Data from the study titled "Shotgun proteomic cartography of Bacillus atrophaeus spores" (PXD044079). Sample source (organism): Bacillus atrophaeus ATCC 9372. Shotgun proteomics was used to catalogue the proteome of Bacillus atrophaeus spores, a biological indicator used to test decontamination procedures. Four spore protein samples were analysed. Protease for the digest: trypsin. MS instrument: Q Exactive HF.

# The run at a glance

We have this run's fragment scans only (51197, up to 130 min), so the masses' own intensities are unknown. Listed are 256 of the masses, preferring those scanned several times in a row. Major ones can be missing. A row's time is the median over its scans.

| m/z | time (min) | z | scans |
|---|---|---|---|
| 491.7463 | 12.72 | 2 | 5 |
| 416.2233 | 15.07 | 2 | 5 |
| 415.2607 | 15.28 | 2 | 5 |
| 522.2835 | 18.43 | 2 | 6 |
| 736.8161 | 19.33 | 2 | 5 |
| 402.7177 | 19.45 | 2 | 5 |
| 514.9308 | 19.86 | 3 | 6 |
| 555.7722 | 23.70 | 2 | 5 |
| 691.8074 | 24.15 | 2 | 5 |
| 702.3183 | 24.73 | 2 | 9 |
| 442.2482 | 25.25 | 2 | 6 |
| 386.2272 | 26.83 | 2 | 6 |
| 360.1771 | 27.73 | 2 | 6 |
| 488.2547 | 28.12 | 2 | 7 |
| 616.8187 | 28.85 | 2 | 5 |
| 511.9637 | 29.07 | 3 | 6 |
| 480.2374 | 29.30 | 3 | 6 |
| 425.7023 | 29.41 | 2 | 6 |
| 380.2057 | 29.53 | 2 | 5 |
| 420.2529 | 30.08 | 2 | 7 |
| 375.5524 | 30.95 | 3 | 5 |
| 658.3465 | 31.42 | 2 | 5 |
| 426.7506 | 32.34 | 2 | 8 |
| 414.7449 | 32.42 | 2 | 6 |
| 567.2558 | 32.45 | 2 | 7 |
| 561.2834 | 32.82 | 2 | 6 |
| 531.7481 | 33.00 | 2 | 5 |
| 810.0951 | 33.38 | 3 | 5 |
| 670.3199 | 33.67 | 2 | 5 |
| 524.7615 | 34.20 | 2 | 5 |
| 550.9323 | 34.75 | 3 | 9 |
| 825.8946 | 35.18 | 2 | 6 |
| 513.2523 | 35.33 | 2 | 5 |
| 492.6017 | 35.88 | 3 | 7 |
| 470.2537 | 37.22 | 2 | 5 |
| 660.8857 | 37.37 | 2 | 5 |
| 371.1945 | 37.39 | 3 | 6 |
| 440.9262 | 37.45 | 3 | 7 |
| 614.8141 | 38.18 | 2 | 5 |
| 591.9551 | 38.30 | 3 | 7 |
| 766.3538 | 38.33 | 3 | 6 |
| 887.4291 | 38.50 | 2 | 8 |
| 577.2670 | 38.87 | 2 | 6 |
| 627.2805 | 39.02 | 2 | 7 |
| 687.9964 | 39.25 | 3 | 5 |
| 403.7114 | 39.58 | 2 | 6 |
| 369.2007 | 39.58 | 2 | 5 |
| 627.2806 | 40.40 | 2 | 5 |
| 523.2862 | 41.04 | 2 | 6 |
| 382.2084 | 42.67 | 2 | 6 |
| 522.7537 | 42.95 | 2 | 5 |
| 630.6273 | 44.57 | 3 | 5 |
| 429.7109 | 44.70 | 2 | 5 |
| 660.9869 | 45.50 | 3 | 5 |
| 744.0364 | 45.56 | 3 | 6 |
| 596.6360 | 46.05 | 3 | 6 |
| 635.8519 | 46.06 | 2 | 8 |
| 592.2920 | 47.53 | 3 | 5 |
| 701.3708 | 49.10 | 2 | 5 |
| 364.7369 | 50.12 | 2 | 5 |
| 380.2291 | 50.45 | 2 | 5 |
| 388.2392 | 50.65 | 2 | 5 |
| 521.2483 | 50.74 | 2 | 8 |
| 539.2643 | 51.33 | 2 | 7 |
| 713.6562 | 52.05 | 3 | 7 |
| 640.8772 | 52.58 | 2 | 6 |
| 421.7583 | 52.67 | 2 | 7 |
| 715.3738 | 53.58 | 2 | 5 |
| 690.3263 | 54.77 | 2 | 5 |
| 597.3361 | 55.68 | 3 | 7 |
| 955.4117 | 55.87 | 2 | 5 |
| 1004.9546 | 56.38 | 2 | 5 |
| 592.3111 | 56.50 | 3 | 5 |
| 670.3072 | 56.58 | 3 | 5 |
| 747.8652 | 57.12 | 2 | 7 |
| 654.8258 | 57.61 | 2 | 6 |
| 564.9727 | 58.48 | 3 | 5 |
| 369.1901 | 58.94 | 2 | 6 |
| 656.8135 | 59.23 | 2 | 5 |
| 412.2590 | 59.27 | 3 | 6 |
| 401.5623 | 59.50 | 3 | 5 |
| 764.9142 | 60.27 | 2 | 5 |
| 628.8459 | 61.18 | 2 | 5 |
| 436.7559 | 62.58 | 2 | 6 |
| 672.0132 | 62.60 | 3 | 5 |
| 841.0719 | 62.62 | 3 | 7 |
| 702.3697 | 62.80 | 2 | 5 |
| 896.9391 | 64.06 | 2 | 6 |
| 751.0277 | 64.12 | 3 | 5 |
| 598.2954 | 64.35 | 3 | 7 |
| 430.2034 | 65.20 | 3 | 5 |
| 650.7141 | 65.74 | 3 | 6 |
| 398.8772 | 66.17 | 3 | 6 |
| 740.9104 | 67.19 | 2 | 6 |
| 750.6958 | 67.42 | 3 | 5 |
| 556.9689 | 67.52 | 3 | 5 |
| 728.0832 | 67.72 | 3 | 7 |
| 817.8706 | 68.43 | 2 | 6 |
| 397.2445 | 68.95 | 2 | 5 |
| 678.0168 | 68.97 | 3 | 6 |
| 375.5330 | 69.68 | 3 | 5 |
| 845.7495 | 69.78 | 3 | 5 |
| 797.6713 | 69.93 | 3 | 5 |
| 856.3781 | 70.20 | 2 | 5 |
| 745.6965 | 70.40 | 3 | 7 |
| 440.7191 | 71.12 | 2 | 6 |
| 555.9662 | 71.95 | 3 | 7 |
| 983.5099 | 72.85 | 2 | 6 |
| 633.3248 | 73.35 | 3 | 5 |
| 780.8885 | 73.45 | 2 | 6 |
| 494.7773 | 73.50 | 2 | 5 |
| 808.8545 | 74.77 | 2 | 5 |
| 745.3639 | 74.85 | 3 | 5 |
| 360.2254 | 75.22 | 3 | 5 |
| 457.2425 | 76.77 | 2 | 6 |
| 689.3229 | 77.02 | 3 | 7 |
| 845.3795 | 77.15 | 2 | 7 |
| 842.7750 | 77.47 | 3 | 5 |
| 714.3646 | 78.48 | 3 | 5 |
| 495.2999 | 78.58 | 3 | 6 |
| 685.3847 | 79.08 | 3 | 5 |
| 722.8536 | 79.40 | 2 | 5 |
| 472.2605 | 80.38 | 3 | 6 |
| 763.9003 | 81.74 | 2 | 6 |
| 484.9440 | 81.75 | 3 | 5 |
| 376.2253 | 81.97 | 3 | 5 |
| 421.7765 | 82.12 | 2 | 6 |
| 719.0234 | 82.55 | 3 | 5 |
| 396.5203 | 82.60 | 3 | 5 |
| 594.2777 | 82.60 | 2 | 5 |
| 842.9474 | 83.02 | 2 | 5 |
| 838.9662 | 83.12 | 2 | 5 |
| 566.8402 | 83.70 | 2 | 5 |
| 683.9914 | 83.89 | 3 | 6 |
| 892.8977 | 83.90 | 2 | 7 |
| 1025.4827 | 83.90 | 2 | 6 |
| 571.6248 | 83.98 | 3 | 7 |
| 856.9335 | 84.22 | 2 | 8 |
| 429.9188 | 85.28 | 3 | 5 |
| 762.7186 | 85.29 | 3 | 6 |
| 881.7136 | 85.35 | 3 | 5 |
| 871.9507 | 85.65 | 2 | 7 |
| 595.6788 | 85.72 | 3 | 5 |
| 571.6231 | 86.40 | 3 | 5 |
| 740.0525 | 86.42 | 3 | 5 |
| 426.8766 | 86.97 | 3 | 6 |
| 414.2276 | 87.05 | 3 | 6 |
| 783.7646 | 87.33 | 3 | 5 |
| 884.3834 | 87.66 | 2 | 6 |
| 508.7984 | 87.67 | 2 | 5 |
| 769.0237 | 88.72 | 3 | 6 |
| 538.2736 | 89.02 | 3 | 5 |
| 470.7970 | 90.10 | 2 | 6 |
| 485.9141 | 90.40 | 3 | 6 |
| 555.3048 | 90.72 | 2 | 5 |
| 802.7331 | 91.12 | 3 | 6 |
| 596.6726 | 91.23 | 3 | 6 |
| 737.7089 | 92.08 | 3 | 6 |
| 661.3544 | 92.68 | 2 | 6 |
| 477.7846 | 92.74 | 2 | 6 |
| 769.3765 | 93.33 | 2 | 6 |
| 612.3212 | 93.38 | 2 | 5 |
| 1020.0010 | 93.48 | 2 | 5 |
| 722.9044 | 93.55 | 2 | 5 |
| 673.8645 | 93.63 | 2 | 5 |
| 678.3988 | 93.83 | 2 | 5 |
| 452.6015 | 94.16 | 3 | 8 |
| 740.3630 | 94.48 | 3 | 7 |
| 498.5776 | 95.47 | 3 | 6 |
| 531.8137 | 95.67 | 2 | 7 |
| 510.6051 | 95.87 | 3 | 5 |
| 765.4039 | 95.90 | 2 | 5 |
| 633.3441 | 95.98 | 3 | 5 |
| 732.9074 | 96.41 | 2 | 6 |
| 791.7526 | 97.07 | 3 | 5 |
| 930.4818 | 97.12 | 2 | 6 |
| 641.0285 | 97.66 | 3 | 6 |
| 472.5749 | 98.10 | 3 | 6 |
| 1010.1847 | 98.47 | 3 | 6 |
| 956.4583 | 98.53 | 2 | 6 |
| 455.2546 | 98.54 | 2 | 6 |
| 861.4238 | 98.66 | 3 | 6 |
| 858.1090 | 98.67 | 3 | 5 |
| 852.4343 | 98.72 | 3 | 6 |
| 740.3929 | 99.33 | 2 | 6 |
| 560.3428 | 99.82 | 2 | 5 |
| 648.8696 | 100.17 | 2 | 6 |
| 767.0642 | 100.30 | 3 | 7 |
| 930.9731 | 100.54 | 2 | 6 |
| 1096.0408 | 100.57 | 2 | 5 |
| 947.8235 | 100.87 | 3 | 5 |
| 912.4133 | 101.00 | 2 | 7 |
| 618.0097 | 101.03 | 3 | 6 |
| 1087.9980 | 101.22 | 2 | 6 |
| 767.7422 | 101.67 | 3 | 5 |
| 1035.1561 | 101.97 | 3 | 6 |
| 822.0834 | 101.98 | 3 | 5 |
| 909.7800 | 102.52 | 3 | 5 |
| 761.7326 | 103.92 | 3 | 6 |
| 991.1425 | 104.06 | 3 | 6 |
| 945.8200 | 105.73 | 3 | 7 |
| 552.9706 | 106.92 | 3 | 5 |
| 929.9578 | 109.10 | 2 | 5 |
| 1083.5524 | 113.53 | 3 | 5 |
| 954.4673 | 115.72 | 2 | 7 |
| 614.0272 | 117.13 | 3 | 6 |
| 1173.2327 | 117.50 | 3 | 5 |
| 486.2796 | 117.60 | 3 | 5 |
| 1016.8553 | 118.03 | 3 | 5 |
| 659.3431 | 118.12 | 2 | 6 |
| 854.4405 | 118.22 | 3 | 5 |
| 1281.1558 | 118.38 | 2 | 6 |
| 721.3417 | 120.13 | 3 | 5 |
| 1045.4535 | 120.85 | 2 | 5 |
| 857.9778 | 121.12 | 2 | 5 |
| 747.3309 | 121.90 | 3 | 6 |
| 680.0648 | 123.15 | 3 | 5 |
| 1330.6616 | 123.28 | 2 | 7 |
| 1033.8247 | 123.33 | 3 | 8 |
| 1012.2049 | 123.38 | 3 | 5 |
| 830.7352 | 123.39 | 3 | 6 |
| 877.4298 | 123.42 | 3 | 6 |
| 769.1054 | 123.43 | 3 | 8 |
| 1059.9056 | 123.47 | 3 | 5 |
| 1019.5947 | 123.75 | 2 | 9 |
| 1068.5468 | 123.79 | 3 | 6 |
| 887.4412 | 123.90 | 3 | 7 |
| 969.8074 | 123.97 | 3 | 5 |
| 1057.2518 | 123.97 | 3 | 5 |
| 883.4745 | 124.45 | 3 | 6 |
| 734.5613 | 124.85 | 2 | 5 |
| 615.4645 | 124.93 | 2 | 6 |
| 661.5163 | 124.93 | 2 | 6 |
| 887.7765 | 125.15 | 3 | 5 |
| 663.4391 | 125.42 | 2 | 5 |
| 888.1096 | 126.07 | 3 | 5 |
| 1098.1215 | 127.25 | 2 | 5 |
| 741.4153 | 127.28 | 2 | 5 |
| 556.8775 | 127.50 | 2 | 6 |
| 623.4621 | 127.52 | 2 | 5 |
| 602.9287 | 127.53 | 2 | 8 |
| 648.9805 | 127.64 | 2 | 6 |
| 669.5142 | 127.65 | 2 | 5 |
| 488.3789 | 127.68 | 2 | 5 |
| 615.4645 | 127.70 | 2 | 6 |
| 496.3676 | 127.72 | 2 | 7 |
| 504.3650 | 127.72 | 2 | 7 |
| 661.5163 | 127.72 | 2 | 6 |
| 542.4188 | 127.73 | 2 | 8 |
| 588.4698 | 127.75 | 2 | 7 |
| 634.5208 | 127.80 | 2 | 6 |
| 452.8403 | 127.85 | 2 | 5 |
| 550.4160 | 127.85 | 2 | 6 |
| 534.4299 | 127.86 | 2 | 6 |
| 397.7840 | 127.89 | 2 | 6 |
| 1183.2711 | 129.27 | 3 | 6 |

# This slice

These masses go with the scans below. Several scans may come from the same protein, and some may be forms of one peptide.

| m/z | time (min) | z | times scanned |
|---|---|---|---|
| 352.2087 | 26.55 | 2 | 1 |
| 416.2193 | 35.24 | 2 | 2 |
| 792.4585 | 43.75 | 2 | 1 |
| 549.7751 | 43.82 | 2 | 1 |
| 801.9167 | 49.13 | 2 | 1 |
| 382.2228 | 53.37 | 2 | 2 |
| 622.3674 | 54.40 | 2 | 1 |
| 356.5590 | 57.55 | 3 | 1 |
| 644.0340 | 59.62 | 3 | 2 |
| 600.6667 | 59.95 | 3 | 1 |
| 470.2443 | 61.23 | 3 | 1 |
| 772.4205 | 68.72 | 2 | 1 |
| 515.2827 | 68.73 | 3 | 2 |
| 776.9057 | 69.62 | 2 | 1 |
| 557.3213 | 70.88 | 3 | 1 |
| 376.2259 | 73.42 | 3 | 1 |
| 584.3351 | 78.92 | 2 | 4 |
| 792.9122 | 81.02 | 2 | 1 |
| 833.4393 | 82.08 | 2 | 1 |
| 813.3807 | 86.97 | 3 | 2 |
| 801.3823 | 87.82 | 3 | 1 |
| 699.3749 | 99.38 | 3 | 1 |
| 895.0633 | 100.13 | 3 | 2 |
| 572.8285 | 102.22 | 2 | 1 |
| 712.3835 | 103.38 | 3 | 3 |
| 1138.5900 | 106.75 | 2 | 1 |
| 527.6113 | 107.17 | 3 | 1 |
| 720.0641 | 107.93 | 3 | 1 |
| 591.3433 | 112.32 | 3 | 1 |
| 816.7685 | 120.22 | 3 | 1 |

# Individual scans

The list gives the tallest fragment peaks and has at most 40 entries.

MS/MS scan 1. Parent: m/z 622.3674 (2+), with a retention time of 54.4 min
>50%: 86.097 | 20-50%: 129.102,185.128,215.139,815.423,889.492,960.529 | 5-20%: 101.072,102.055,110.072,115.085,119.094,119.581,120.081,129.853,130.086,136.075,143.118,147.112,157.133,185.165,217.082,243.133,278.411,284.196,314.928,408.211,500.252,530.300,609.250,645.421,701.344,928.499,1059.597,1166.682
Fragment annotation:
y1 +K 147.112
y6 645.421
y8 +DE 889.492
y9 +A 960.529
y10 +V 1059.597
y10++ 530.300
b2 +LA 185.128
b3 +V 284.196
y1-H2O 129.102
y1-NH3 130.086
a2 157.133
Imm-L/I 86.097
Imm-E 102.055
Possible peptides:
* LAVADETGKVLK 0.90
From: RNA helicase (BATR1942_21115, A0ABM5M4F1)

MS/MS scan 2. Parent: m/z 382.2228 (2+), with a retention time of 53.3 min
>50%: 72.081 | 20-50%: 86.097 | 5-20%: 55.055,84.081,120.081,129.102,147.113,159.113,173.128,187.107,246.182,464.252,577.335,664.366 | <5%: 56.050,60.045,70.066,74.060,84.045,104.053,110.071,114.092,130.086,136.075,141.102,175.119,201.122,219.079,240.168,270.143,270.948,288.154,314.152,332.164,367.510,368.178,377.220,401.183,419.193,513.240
Fragment annotation:
y1 +K 147.113
y2 +V 246.182
y3 +M 377.220
y4 +S 464.252
y5 +L 577.335
y6 +S 664.366
b2 +VS 187.107
y1-H2O 129.102
y1-NH3 130.086
a2 159.113
internal SL-CO 173.128
internal SL 201.122
internal SM 219.079
internal SLS-H2O 270.143
internal SLS 288.154
internal LSM-H2O 314.152
internal LSM 332.164
internal SLSM 419.193
Imm-S 60.045
Imm-V 72.081
Imm-K-NH3 84.081
Imm-L/I 86.097
Imm-M 104.053
Possible peptides:
* VSLSMVK 0.99
From: RNA helicase (BATR1942_21115, A0ABM5M4F1)

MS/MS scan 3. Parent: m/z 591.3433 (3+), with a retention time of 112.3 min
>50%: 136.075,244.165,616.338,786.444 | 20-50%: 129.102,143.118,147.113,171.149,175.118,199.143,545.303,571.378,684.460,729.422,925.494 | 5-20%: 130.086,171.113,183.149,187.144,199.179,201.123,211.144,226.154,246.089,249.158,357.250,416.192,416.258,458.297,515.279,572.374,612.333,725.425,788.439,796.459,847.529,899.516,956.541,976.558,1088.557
Fragment annotation:
y1 +K 147.113
y2 +P 244.165
y3 +L 357.250
y4 +T 458.297
y5 +L 571.378
y6 +I 684.460
y7 +Y 847.529
y8 +E 976.558
b5 515.279
b6 +P 612.333
b7 +L 725.425
b8 +A 796.459
b9 +E 925.494
b10 +Y 1088.557
y1-H2O 129.102
y1-NH3 130.086
y2-H2O 226.154
Imm-Y 136.075
Possible peptides:
* SKGLEPLAEYILTLPK 0.99
From: RNA helicase (BATR1942_21115, A0ABM5M4F1)

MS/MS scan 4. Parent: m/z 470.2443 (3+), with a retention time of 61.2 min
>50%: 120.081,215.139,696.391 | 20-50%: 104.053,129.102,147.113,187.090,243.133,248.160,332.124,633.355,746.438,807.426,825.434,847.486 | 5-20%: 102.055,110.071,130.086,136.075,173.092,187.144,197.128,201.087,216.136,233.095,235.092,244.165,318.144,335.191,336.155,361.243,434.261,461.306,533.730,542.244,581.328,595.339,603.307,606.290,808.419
Fragment annotation:
y1 +K 147.113
y4 +VSK 461.306
y6 +GD 633.355
y7 +L 746.438
y8 +T 847.486
y1-H2O 129.102
y1-NH3 130.086
a2 235.092
internal MEA 332.124
Imm-E 102.055
Imm-M 104.053
Possible peptides:
* MMEAVTLGDVSKK 0.90
From: GerA germination receptor protein (BATR1942_14455, A0ABM5M118)

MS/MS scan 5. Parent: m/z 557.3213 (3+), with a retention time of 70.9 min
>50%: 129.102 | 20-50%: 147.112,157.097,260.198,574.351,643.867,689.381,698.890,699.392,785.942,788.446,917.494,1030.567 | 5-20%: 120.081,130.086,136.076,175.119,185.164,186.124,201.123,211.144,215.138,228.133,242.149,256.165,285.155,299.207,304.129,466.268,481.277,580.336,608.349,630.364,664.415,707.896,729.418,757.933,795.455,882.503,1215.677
Fragment annotation:
y1 +K 147.112
y2 +I 260.198
y6 574.351
y7 +D 689.381
y8 +V 788.446
y9 +E 917.494
y10 +I 1030.567
y12++ +GK 608.349
y13++ +A 643.867
y14++ +Q 707.896
y16++ +GV 785.942
b2 +VG 157.097
b3 +V 256.165
b9 882.503
y1-NH3 130.086
y4-NH3++ 215.138
y14-H2O++ 698.890
a2 129.102
internal GK 186.124
internal VQ 228.133
internal GVQ 285.155
internal GKI 299.207
Possible peptides:
* VGVQAGKIEVDGASVIK 0.99
From: GerA germination receptor protein (BATR1942_14455, A0ABM5M118)

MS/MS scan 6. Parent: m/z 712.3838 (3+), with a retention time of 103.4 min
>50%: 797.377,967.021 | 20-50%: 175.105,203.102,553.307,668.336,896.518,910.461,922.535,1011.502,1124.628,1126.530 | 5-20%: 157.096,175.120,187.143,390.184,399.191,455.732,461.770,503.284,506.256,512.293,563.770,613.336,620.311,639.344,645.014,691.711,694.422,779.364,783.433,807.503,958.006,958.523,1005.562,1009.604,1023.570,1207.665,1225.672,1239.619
Fragment annotation:
y1 +R 175.120
y4 +SYK 553.307
y5 +D 668.336
y6 +E 797.377
y6++ 399.191
y7 +I 910.461
y7++ 455.732
y8 +T 1011.502
y8++ 506.256
y9 +D 1126.530
y9++ 563.770
y10 +L 1239.619
y10++ 620.311
y16++ 967.021
y16+++ 645.014
b2 +TT 203.102
b7 783.433
b8 +L 896.518
b9 +L 1009.604
b10 +D 1124.628
b11 +T 1225.672
b11++ 613.336
y6-H2O 779.364
y6-H2O++ 390.184
y16-H2O++ 958.006
b11-H2O 1207.665
a2 175.105
internal PVRDIL 694.422
Possible peptides:
* TTPVRDILLDTIEDSYKR 0.99
From: RNA helicase (BATR1942_21115, A0ABM5M4F1)

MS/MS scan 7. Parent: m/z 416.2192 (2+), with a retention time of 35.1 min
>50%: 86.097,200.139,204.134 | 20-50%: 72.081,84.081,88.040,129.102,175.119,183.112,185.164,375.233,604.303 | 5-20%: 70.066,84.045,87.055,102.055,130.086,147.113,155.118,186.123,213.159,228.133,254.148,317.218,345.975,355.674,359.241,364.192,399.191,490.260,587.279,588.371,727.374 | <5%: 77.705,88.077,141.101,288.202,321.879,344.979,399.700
Fragment annotation:
y1 +R 175.119
y2 +L 288.202
y3 +S 375.233
y4 +D 490.260
y5 +N 604.303
b2 +NL 228.133
y5-NH3 587.279
a1 87.055
a2 200.139
Imm-L/I 86.097
Imm-D 88.040
Possible peptides:
* NLNDSLR 0.99
From: RNA helicase (BATR1942_21115, A0ABM5M4F1)

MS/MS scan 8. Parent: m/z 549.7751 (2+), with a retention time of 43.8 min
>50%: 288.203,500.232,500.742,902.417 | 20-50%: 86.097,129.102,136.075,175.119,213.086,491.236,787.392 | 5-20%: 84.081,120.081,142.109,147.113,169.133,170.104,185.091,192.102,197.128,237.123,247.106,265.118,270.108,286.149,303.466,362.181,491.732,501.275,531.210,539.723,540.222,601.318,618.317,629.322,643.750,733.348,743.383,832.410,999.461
Fragment annotation:
y1 +R 175.119
y5 629.322
y7 +GT 787.392
y8 +D 902.417
y9 +P 999.461
y9++ 500.232
b2 +VP 197.128
y9-H2O++ 491.236
y9-NH3++ 491.732
a2 169.133
internal PD-CO 185.091
internal PD 213.086
internal PDG 270.108
Imm-L/I 86.097
Possible peptides:
* VPDGTEPLDR 0.99
From: RNA helicase (BATR1942_21115, A0ABM5M4F1)

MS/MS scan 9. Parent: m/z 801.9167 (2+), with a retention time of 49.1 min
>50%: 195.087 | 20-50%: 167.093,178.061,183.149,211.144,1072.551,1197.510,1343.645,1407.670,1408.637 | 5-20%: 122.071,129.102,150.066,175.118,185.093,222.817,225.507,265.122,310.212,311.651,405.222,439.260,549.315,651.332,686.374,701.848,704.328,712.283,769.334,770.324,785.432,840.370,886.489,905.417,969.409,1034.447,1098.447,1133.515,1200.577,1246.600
Fragment annotation:
y1 +R 175.118
y4 +QVF 549.315
y5 +H 686.374
y6 +V 785.432
y7 +T 886.489
y9 +GE 1072.551
y11++ +TQ 651.332
y12++ +T 701.848
Possible peptides:
* ISTTQGETVHQVFR 0.99
From: GerA germination receptor protein (BATR1942_14455, A0ABM5M118)
Likely also present: GHPIVEEAGFENM[+15.9949]R/2 at m/z 801.37, with b2 195.087, b4 405.222, y7 840.370, y8 969.409, y9 1098.447, y10 1197.510

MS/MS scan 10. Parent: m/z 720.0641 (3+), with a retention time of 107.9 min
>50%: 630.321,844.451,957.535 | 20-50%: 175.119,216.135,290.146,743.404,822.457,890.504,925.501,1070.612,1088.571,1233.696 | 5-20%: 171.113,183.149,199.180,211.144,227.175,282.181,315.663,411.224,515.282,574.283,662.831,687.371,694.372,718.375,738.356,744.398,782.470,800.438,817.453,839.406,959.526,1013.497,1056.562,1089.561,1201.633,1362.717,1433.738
Relative to scan 3, the neutral mass is about 386.16 Da heavier. Shared peaks include scan 3's b5, b9 and b10. Moved by the same mass: that scan's y2 to 630.321 (y5 here), y3 to 743.404 (y6 here), y4 to 844.451 (y7 here), y5 to 957.535 (y8 here), y6 to 1070.612 (y9 here).
Fragment annotation:
y1 +R 175.119
y2 +D 290.146
y5 +PKD 630.321
y5++ 315.663
y6 +L 743.404
y7 +T 844.451
y8 +L 957.535
y9 +I 1070.612
y10 +Y 1233.696
y11 +E 1362.717
y14++ +PLA 822.457
b2 +SK 216.135
b5 +GLE 515.282
b9 925.501
b10 +Y 1088.571
b11 +I 1201.633
internal GL 171.113
internal PL-CO 183.149
internal IL-CO 199.180
internal PL 211.144
internal IL 227.175
internal PLA 282.181
internal EPLA 411.224
internal PLAEY 574.283
internal PLAEYI 687.371
Possible peptides:
* SKGLEPLAEYILTLPKDDR 0.99
From: RNA helicase (BATR1942_21115, A0ABM5M4F1)

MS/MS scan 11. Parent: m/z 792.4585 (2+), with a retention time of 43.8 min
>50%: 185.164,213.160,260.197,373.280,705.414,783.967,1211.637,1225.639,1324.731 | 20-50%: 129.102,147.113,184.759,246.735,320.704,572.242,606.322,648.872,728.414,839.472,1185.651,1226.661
Fragment annotation:
y1 +K 147.113
y2 +L 260.197
y3 +I 373.280
b2 +VL 213.160
b8 839.472
b11 +KED 1211.637
b11++ 606.322
b12 +I 1324.731
y1-H2O 129.102
y6-NH3 728.414
a2 185.164
Possible peptides:
* VLAVNRGEKEDILK 0.90
From: RNA helicase (BATR1942_21115, A0ABM5M4F1)

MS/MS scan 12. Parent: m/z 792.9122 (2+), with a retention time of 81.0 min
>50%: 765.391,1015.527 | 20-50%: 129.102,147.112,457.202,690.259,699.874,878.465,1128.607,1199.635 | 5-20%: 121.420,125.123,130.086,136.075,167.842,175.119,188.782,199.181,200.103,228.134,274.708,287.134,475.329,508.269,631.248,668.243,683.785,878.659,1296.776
Fragment annotation:
y1 +R 175.119
y6 765.391
y7 +I 878.465
y8 +H 1015.527
y8++ 508.269
y9 +I 1128.607
y10 +A 1199.635
y12++ +AQ 699.874
b5 457.202
internal AQ 200.103
internal NL 228.134
Possible peptides:
* ADAQAIHIFSENLR 0.99
From: RNA helicase (BATR1942_21115, A0ABM5M4F1)

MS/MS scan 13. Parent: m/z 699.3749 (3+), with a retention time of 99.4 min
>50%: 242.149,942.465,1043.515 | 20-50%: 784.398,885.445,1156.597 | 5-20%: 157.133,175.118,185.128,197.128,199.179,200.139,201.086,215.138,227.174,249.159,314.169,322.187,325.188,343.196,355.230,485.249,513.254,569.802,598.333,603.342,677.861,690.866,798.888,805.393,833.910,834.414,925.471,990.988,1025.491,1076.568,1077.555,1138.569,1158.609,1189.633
Fragment annotation:
y1 +R 175.118
y5 603.342
y10 1189.633
y14++ 833.910
b2 +IA 185.128
b3 +E 314.169
a2 157.133
y14++ 13C 834.414
Possible peptides:
* IAEIADQYISEEKEVLSR picked at isotope +3 0.45
* IAEIADQ[+0.9840]YISEEKEVLSR picked at isotope +2 0.40
* something else 0.15
Deamidation and a 13C precursor both add about 1 Da.
From: RNA helicase (BATR1942_21115, A0ABM5M4F1)

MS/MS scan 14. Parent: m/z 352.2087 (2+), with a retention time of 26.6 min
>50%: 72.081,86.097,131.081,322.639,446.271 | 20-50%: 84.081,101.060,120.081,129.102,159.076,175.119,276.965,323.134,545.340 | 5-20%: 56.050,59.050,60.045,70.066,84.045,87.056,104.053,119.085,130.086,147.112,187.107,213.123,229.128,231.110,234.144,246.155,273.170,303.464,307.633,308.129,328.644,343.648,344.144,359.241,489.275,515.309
Fragment annotation:
y1 +R 175.119
y2 +A 246.155
y3 +I 359.241
y4 +S 446.271
y5 +V 545.340
y5++ 273.170
b2 +SA 159.076
y2-NH3 229.128
a1 60.045
a2 131.081
internal VS 187.107
Imm-V 72.081
Imm-L/I 86.097
Possible peptides:
* SAVSIAR 0.99
From: RNA helicase (BATR1942_21115, A0ABM5M4F1)

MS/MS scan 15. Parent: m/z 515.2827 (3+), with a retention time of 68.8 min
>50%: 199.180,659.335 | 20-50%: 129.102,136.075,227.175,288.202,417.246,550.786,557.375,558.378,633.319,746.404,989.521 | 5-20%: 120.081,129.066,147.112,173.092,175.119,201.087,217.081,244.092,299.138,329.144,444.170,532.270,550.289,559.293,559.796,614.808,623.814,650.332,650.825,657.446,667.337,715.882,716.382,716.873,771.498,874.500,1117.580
Fragment annotation:
y1 +R 175.119
y2 +L 288.202
y3 +E 417.246
y4 +D 532.270
y5 +T 633.319
y6 +L 746.404
y7 +K 874.500
y8 +D 989.521
y9 +Q 1117.580
y9++ 559.293
y10++ +E 623.814
y11++ +A 659.335
y12++ +I 715.882
b2 +LI 227.175
y9-H2O++ 550.289
y9-NH3++ 550.786
y10-H2O++ 614.808
y11-H2O++ 650.332
y11-NH3++ 650.825
a2 199.180
internal AE-CO 173.092
internal AE 201.087
internal TD 217.081
internal QD 244.092
internal AEQ 329.144
internal AEQD 444.170
y9++ 13C 559.796
y12++ 13C 716.382
Possible peptides:
* LIAEQDKLTDELR 0.99
From: RNA helicase (BATR1942_21115, A0ABM5M4F1)

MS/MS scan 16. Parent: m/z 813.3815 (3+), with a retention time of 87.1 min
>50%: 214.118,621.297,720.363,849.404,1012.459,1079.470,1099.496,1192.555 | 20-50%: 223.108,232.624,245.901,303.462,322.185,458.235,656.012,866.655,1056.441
Fragment annotation:
y4 458.235
y5 +Y 621.297
y6 +V 720.363
y7 +E 849.404
y8 +Y 1012.459
y9 +S 1099.496
b3 +GGV 214.118
b11 1079.470
b12 +L 1192.555
Possible peptides:
* GGVIDAQHDGELFSYEVYSSHK 0.90
From: GerA germination receptor protein (BATR1942_14455, A0ABM5M118)

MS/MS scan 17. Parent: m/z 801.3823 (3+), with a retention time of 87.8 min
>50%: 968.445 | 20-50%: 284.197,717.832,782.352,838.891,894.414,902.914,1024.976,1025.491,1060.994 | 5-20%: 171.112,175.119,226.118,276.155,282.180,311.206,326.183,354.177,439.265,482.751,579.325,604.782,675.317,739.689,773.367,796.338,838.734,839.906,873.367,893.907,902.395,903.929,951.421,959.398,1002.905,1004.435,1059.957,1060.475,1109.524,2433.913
Fragment annotation:
y1 +R 175.119
y5 579.325
y8++ +NRD 482.751
y10++ +ED 604.782
y12++ +PE 717.832
y13++ +E 782.352
y14++ +L 838.891
y15++ +Q 902.914
y16++ +M 968.445
y17++ +I 1024.976
y19+++ +PA 739.689
b5 354.177
y15-H2O++ 893.907
y15-NH3++ 894.414
a5 326.183
internal AGP 226.118
internal PAI 282.180
Possible peptides:
* GAGPAIMQLEPEEDNRDGYAIR 0.90
From: Activator of nitric oxide reductase (BATR1942_08360, A0ABM5LXD0)

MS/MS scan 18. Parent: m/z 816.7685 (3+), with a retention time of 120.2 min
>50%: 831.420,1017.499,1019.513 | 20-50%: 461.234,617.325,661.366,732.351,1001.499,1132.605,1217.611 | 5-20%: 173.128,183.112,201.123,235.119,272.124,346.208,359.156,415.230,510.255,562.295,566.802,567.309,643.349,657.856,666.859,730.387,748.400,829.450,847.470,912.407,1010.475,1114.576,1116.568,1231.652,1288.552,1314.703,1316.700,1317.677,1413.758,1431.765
Fragment annotation:
y3 +AQK 346.208
y4 +D 461.234
y6 +GV 617.325
y7 +D 732.351
y8 +V 831.420
y9 +W 1017.499
y10 +V 1116.568
y11 +T 1217.611
y12 +V 1316.700
b2 +HP 235.119
b5 +LDV 562.295
b6 +V 661.366
b7 +S 748.400
b8 +V 847.470
b10 +GD 1019.513
b10++ 510.255
b11 +I 1132.605
b11++ 566.802
b12 +V 1231.652
b13++ +T 666.859
b14 +V 1431.765
b6-H2O 643.349
b7-H2O 730.387
b8-H2O 829.450
b8-H2O++ 415.230
b10-H2O 1001.499
b11-H2O 1114.576
b13-H2O 1314.703
b13-H2O++ 657.856
b14-H2O 1413.758
internal VT-CO 173.128
internal VT-H2O 183.112
internal VT 201.123
internal VGD 272.124
internal SVGD 359.156
b11++ 13C 567.309
Possible peptides:
* HPLDVVSVGDIVTVWVDGVDAQK 0.90
From: RNA helicase (BATR1942_21115, A0ABM5M4F1)

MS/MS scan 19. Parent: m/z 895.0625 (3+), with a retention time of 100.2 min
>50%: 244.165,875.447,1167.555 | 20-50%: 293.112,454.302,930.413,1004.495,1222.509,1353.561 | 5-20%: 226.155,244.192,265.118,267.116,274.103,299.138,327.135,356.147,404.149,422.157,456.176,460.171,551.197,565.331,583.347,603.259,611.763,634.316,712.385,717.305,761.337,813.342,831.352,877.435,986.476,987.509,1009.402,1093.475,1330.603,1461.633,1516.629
Fragment annotation:
y2 +PK 244.165
y4 +PI 454.302
y5 +E 583.347
y6 +E 712.385
y7 +Y 875.447
y8 +E 1004.495
y9 +Y 1167.555
y10 +Y 1330.603
b3 +SAD 274.103
b5 +AD 460.171
b7 +EK 717.305
b8 +N 831.352
b9 +V 930.413
b10 +Y 1093.475
b11 +E 1222.509
b11++ 611.763
b12 +M 1353.561
b13 +Y 1516.629
y2-H2O 226.155
y5-H2O 565.331
y8-H2O 986.476
b4-H2O 327.135
b8-H2O 813.342
b11-NH3++ 603.259
internal YE-CO 265.118
internal YE 293.112
internal EEP 356.147
internal EYE 422.157
internal YYE 456.176
internal EYEE 551.197
Possible peptides:
* SADADEKNVYEMYYEYEEPIPK 0.99
From: RNA helicase (BATR1942_21115, A0ABM5M4F1)

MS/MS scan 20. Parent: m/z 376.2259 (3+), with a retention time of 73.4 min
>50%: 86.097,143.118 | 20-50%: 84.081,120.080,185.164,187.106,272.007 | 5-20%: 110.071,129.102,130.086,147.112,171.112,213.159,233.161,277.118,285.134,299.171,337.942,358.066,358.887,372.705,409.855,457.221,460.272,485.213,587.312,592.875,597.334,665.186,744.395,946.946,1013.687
Fragment annotation:
y1 +K 147.112
y4 +EAL 460.272
y5 +H 597.334
y5++ 299.171
y6 +F 744.395
y6++ 372.705
b2 +GI 171.112
y1-H2O 129.102
y1-NH3 130.086
a2 143.118
internal IV-CO 185.164
internal IV 213.159
internal FH 285.134
internal FHEA 485.213
Imm-K-NH3 84.081
Imm-L/I 86.097
Imm-H 110.071
Imm-F 120.080
Possible peptides:
* GIVLFHEALK 0.99
From: Activator of nitric oxide reductase (BATR1942_08360, A0ABM5LXD0)

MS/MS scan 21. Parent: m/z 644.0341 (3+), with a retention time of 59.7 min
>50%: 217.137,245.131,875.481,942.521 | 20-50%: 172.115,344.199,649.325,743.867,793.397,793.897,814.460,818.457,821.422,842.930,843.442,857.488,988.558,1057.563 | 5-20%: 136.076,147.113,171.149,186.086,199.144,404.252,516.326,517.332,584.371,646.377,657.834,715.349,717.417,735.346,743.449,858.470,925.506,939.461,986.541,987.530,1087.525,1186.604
Fragment annotation:
y1 +K 147.113
y3 +KE 404.252
y4 +L 517.332
y5 +E 646.377
y6 +A 717.417
y7 +T 818.457
y8 +G 875.481
y9 +I 988.558
b5 584.371
b7 +TE 814.460
b8 +Q 942.521
y8-H2O 857.488
y8-NH3 858.470
b8-NH3 925.506
Possible peptides:
* KLQLTTEQIGTAELKEK 0.99
From: RNA helicase (BATR1942_21115, A0ABM5M4F1)

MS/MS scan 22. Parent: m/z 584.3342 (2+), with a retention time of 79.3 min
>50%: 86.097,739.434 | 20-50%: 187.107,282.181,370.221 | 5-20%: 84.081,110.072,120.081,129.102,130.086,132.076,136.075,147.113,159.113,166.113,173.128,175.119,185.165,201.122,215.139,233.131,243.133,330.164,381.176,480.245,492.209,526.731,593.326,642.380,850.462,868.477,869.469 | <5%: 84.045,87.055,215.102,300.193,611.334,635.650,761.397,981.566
Fragment annotation:
y1 +K 147.113
y6 642.380
y7 +P 739.434
y7++ 370.221
y8 +E 868.477
y9 +I 981.566
b2 +VS 187.107
b3 +I 300.193
y1-H2O 129.102
y1-NH3 130.086
y8-H2O 850.462
b3-H2O 282.181
a2 159.113
internal SI-CO 173.128
internal SI 201.122
internal DV 215.102
internal IE-CO 215.139
internal IE 243.133
internal SIE 330.164
internal PPAD 381.176
internal PPADV 480.245
internal PPADVI 593.326
Imm-E-H2O 84.045
Imm-K-NH3 84.081
Imm-L/I 86.097
Possible peptides:
* VSIEPPADVIK 0.99
From: RNA helicase (BATR1942_21115, A0ABM5M4F1)

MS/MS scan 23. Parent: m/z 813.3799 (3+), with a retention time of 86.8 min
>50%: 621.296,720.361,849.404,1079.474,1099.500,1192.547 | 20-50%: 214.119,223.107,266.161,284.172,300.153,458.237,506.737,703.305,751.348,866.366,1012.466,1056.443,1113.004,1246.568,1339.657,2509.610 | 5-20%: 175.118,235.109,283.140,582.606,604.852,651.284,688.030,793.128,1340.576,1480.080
Same precursor as scan 16 and at about the same time. The peaks in common include that scan's b11, b12, y4, y5, y6, y7, y8 and y9.
Fragment annotation:
y2 +HK 284.172
y4 +SS 458.237
y5 +Y 621.296
y6 +V 720.361
y7 +E 849.404
y8 +Y 1012.466
y8++ 506.737
y9 +S 1099.500
y10 +F 1246.568
y19++ 1113.004
b3 +GGV 214.119
b11 1079.474
b12 +L 1192.547
y2-H2O 266.161
internal IDA 300.153
Possible peptides:
* GGVIDAQHDGELFSYEVYSSHK 0.90
From: GerA germination receptor protein (BATR1942_14455, A0ABM5M118)

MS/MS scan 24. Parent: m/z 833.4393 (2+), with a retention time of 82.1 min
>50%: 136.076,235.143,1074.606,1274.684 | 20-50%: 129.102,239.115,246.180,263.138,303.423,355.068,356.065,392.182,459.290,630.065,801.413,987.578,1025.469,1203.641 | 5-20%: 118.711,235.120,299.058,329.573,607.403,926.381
Fragment annotation:
y2 +VK 246.180
y4 +NV 459.290
y9 987.578
y10 +S 1074.606
y11 +E 1203.641
y12 +A 1274.684
b2 +VY 263.138
b3 +E 392.182
y1-H2O 129.102
a2 235.143
Imm-Y 136.076
Possible peptides:
* VYEAESTSQVLNVVK 0.99
From: Activator of nitric oxide reductase (BATR1942_08360, A0ABM5LXD0)

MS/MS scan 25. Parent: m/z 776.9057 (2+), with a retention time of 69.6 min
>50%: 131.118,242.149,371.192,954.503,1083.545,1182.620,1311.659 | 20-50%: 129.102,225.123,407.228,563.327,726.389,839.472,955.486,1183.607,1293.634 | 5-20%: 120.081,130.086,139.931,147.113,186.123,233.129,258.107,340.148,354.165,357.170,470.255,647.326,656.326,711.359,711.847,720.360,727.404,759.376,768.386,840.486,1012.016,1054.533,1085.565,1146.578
Fragment annotation:
y1 +K 147.113
y3 +PY 407.228
y4 +R 563.327
y5 +Y 726.389
y6 +L 839.472
y7 +D 954.503
y8 +E 1083.545
y9 +V 1182.620
y10 +E 1311.659
y10++ 656.326
y11++ +Q 720.360
b2 +LQ 242.149
b3 +E 371.192
b4 +V 470.255
b9 1146.578
y1-H2O 129.102
y1-NH3 130.086
y10-H2O 1293.634
y10-H2O++ 647.326
y11-H2O++ 711.359
y11-NH3++ 711.847
b2-NH3 225.123
b3-NH3 354.165
p-NH3++ 768.386
internal QE 258.107
Possible peptides:
* LQEVEDLYRPYK 0.99
From: RNA helicase (BATR1942_21115, A0ABM5M4F1)

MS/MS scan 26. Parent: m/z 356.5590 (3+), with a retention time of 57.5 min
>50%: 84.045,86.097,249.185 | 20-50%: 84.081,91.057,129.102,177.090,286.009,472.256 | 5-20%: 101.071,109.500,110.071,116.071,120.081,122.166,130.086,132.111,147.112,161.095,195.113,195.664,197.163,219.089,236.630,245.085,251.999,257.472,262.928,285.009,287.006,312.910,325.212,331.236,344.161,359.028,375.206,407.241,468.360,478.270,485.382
Fragment annotation:
y1 +K 147.112
y3 +PM 375.206
y4 +P 472.256
y4++ 236.630
b4 468.360
y1-H2O 129.102
y1-NH3 130.086
Imm-Q-NH3 84.045
Imm-K-NH3 84.081
Imm-L/I 86.097
Imm-Q 101.071
Possible peptides:
* KLLLQPPMK 0.95
From: RNA helicase (BATR1942_21115, A0ABM5M4F1)

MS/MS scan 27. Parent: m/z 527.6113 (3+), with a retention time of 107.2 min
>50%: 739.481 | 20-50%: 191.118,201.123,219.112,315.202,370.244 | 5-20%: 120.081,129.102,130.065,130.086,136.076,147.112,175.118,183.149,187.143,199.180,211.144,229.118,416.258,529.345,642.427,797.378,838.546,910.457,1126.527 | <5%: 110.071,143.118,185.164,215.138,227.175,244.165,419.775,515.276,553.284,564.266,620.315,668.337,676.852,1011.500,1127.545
Relative to scan 6, this peptide measures about 554.32 Da lighter. The peaks in common include scan 6's y1, y5, y6, y7, y8, y9 and y10++. Shifted by that mass: that scan's b7 to 229.118 (b2 here).
Fragment annotation:
y1 +R 175.118
y5 668.337
y6 +E 797.378
y7 +I 910.457
y8 +T 1011.500
y9 +D 1126.527
y10++ +L 620.315
y11++ +L 676.852
b2 +DI 229.118
a2 201.123
Imm-Y 136.076
Possible peptides:
* DILLDTIEDSYKR 0.99
From: RNA helicase (BATR1942_21115, A0ABM5M4F1)

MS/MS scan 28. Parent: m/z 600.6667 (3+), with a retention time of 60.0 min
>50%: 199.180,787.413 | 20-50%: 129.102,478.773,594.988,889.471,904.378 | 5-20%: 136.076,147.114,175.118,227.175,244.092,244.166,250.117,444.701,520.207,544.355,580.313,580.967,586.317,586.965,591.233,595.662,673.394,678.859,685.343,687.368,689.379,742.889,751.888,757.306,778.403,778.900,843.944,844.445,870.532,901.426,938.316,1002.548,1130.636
Against scan 15, the neutral mass is about 256.15 Da heavier. The peaks in common include scan 15's b2. Moved by the same mass: that scan's y2 to 544.355 (y4 here), y3 to 673.394 (y5 here), y5 to 889.471 (y7 here), y6 to 1002.548 (y8 here), y7 to 1130.636 (y9 here).
Fragment annotation:
y1 +K 147.114
y4 +LRQ 544.355
y5 +E 673.394
y7 +TD 889.471
y8 +L 1002.548
y9 +K 1130.636
y11++ +QD 687.368
y12++ +E 751.888
y13++ +A 787.413
y14++ +I 843.944
b2 +LI 227.175
y1-H2O 129.102
y11-NH3++ 678.859
y12-H2O++ 742.889
y13-H2O++ 778.403
y13-NH3++ 778.900
a2 199.180
p-NH3+++ 594.988
internal QD 244.092
y14++ 13C 844.445
Possible peptides:
* LIAEQDKLTDELRQK 0.99
From: RNA helicase (BATR1942_21115, A0ABM5M4F1)

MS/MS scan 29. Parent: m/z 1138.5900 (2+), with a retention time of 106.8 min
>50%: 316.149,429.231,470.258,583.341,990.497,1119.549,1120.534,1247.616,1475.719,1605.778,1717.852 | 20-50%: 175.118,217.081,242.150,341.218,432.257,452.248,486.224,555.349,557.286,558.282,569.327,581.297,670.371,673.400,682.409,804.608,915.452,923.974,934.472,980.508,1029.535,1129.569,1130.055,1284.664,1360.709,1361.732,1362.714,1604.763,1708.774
Fragment annotation:
y1 +R 175.118
y4 +GTV 432.257
y6 +LQ 673.400
y9 +GME 990.497
y10 +E 1119.549
y11 +K 1247.616
y12 +L 1360.709
y13 +D 1475.719
y14 +E 1604.763
y15 +L 1717.852
y18++ +VLQ 1029.535
b2 +TD 217.081
b3 +V 316.149
b4 +L 429.231
b5 +Q 557.286
b6 +L 670.371
b11 1284.664
y8-H2O 915.452
internal LQ 242.150
internal VLQ 341.218
y14 13C 1605.778
Possible peptides:
* TDVLQLEDLKEGMELQGTVR picked at isotope +2 0.99
From: RNA helicase (BATR1942_21115, A0ABM5M4F1)

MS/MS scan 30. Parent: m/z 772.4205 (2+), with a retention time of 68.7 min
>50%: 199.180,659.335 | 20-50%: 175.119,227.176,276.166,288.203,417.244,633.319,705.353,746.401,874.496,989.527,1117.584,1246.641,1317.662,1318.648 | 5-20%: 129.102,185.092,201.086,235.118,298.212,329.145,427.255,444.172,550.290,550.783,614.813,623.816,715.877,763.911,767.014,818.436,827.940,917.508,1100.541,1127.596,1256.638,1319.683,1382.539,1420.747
The same neutral mass as scan 15, in a different charge state and at about the same time. Shared peaks include that scan's y5, y6, y7, y8, y9, y10++, y11++ and y12++.
Fragment annotation:
y1 +R 175.119
y2 +L 288.203
y3 +E 417.244
y5 +TD 633.319
y6 +L 746.401
y7 +K 874.496
y8 +D 989.527
y9 +Q 1117.584
y10++ +E 623.816
y11 +A 1317.662
y11++ 659.335
y12++ +I 715.877
b2 +LI 227.176
b3 +A 298.212
b4 +E 427.255
b10 1127.596
b11 +E 1256.638
y9-H2O++ 550.290
y9-NH3++ 550.783
y10-H2O++ 614.813
a2 199.180
p-NH3++ 763.911
internal AE 201.086
internal AEQ 329.145
internal AEQD 444.172
Possible peptides:
* LIAEQDKLTDELR 0.99
From: RNA helicase (BATR1942_21115, A0ABM5M4F1)
Likely also present: ETDDDSPHFQVEVIGEKDTR/3 at m/z 773.02, with y2 276.166, y6 705.353, y7 818.436, y8 917.508, y12 1420.747

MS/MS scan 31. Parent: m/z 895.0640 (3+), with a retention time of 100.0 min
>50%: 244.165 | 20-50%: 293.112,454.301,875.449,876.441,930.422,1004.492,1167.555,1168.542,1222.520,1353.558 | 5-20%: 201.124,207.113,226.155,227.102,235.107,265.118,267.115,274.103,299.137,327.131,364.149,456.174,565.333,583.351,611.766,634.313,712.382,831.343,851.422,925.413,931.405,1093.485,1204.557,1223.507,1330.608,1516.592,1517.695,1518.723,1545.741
The same precursor as scan 19 and at about the same time. Recurring here: scan 19's y2, y4, y5, y6, y7, y8, y9 and y10.
Fragment annotation:
y2 +PK 244.165
y4 +PI 454.301
y5 +E 583.351
y6 +E 712.382
y7 +Y 875.449
y8 +E 1004.492
y9 +Y 1167.555
y10 +Y 1330.608
b3 +SAD 274.103
b8 831.343
b9 +V 930.422
b10 +Y 1093.485
b11 +E 1222.520
b11++ 611.766
b12 +M 1353.558
y2-H2O 226.155
y5-H2O 565.333
b4-H2O 327.131
internal EP 227.102
internal YE-CO 265.118
internal YE 293.112
internal YYE 456.174
Possible peptides:
* SADADEKNVYEMYYEYEEPIPK 0.99
From: RNA helicase (BATR1942_21115, A0ABM5M4F1)

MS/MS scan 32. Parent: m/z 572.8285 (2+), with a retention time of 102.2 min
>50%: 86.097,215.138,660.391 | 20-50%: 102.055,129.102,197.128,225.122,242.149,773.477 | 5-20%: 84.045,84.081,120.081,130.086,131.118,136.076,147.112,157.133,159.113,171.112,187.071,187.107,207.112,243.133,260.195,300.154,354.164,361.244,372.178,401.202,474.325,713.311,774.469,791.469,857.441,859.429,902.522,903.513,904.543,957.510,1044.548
Fragment annotation:
y1 +K 147.112
y2 +L 260.195
y3 +T 361.244
y4 +I 474.325
y6 +GE 660.391
y7 +I 773.477
y8 +E 902.522
b2 +EL 243.133
b3 +E 372.178
y1-H2O 129.102
y1-NH3 130.086
b2-H2O 225.122
b3-H2O 354.164
a1 102.055
a2 215.138
internal IG 171.112
internal GE 187.071
internal EIG 300.154
internal GEIT 401.202
Imm-E-H2O 84.045
Imm-K-NH3 84.081
Imm-L/I 86.097
Possible peptides:
* ELEIGEITLK 0.99
From: RNA helicase (BATR1942_21115, A0ABM5M4F1)

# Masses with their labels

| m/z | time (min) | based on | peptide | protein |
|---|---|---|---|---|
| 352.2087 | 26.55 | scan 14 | SAVSIAR | RNA helicase (A0ABM5M4F1) |
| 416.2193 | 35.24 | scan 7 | NLNDSLR | RNA helicase (A0ABM5M4F1) |
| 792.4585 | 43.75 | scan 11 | VLAVNRGEKEDILK | RNA helicase (A0ABM5M4F1) |
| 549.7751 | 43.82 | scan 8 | VPDGTEPLDR | RNA helicase (A0ABM5M4F1) |
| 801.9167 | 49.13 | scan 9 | ISTTQGETVHQVFR | GerA germination receptor protein (A0ABM5M118) |
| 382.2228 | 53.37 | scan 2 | VSLSMVK | RNA helicase (A0ABM5M4F1) |
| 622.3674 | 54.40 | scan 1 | LAVADETGKVLK | RNA helicase (A0ABM5M4F1) |
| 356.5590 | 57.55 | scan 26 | KLLLQPPMK | RNA helicase (A0ABM5M4F1) |
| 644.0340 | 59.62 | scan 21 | KLQLTTEQIGTAELKEK | RNA helicase (A0ABM5M4F1) |
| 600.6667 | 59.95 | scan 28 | LIAEQDKLTDELRQK | RNA helicase (A0ABM5M4F1) |
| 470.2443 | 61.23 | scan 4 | MMEAVTLGDVSKK | GerA germination receptor protein (A0ABM5M118) |
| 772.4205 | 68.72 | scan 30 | LIAEQDKLTDELR | RNA helicase (A0ABM5M4F1) |
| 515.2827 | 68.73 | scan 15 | LIAEQDKLTDELR | RNA helicase (A0ABM5M4F1) |
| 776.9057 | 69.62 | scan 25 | LQEVEDLYRPYK | RNA helicase (A0ABM5M4F1) |
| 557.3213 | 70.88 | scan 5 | VGVQAGKIEVDGASVIK | GerA germination receptor protein (A0ABM5M118) |
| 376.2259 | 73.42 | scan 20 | GIVLFHEALK | Activator of nitric oxide reductase (A0ABM5LXD0) |
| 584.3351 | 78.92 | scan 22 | VSIEPPADVIK | RNA helicase (A0ABM5M4F1) |
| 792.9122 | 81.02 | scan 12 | ADAQAIHIFSENLR | RNA helicase (A0ABM5M4F1) |
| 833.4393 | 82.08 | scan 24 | VYEAESTSQVLNVVK | Activator of nitric oxide reductase (A0ABM5LXD0) |
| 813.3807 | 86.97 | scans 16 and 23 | GGVIDAQHDGELFSYEVYSSHK | GerA germination receptor protein (A0ABM5M118) |
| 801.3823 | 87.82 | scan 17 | GAGPAIMQLEPEEDNRDGYAIR | Activator of nitric oxide reductase (A0ABM5LXD0) |
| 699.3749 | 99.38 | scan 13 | IAEIADQYISEEKEVLSR picked at isotope +3 (uncertain) | RNA helicase (A0ABM5M4F1) |
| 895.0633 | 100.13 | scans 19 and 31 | SADADEKNVYEMYYEYEEPIPK | RNA helicase (A0ABM5M4F1) |
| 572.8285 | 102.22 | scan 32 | ELEIGEITLK | RNA helicase (A0ABM5M4F1) |
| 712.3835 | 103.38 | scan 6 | TTPVRDILLDTIEDSYKR | RNA helicase (A0ABM5M4F1) |
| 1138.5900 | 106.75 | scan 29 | TDVLQLEDLKEGMELQGTVR picked at isotope +2 | RNA helicase (A0ABM5M4F1) |
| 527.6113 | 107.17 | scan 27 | DILLDTIEDSYKR | RNA helicase (A0ABM5M4F1) |
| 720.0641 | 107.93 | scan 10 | SKGLEPLAEYILTLPKDDR | RNA helicase (A0ABM5M4F1) |
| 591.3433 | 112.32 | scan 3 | SKGLEPLAEYILTLPK | RNA helicase (A0ABM5M4F1) |
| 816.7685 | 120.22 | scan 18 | HPLDVVSVGDIVTVWVDGVDAQK | RNA helicase (A0ABM5M4F1) |

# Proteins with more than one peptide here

- Scans 1, 2, 3, 6, 7, 8, 10, 11, 12, 13, 14, 15, 18, 19, 21, 22, 25, 26, 27, 28, 29, 30, 31 and 32: 22 peptides of RNA helicase (BATR1942_21115, A0ABM5M4F1). These scans cover residues 77-91, 98-109, 121-157, 199-220, 226-250, 262-279, 297-319, 336-347, 437-443, 473-479, 551-560, 577-593, 605-614, 638-657, 688-710 and 713-719 of its 719 residues.
- Scans 4, 5, 9, 16 and 23: 4 peptides of GerA germination receptor protein (BATR1942_14455, A0ABM5M118). These scans cover residues 69-82, 168-180, 192-208 and 233-254 of its 372 residues.
- Scans 17, 20 and 24: 3 peptides of Activator of nitric oxide reductase (BATR1942_08360, A0ABM5LXD0). These scans cover residues 196-210, 465-474 and 514-535 of its 638 residues.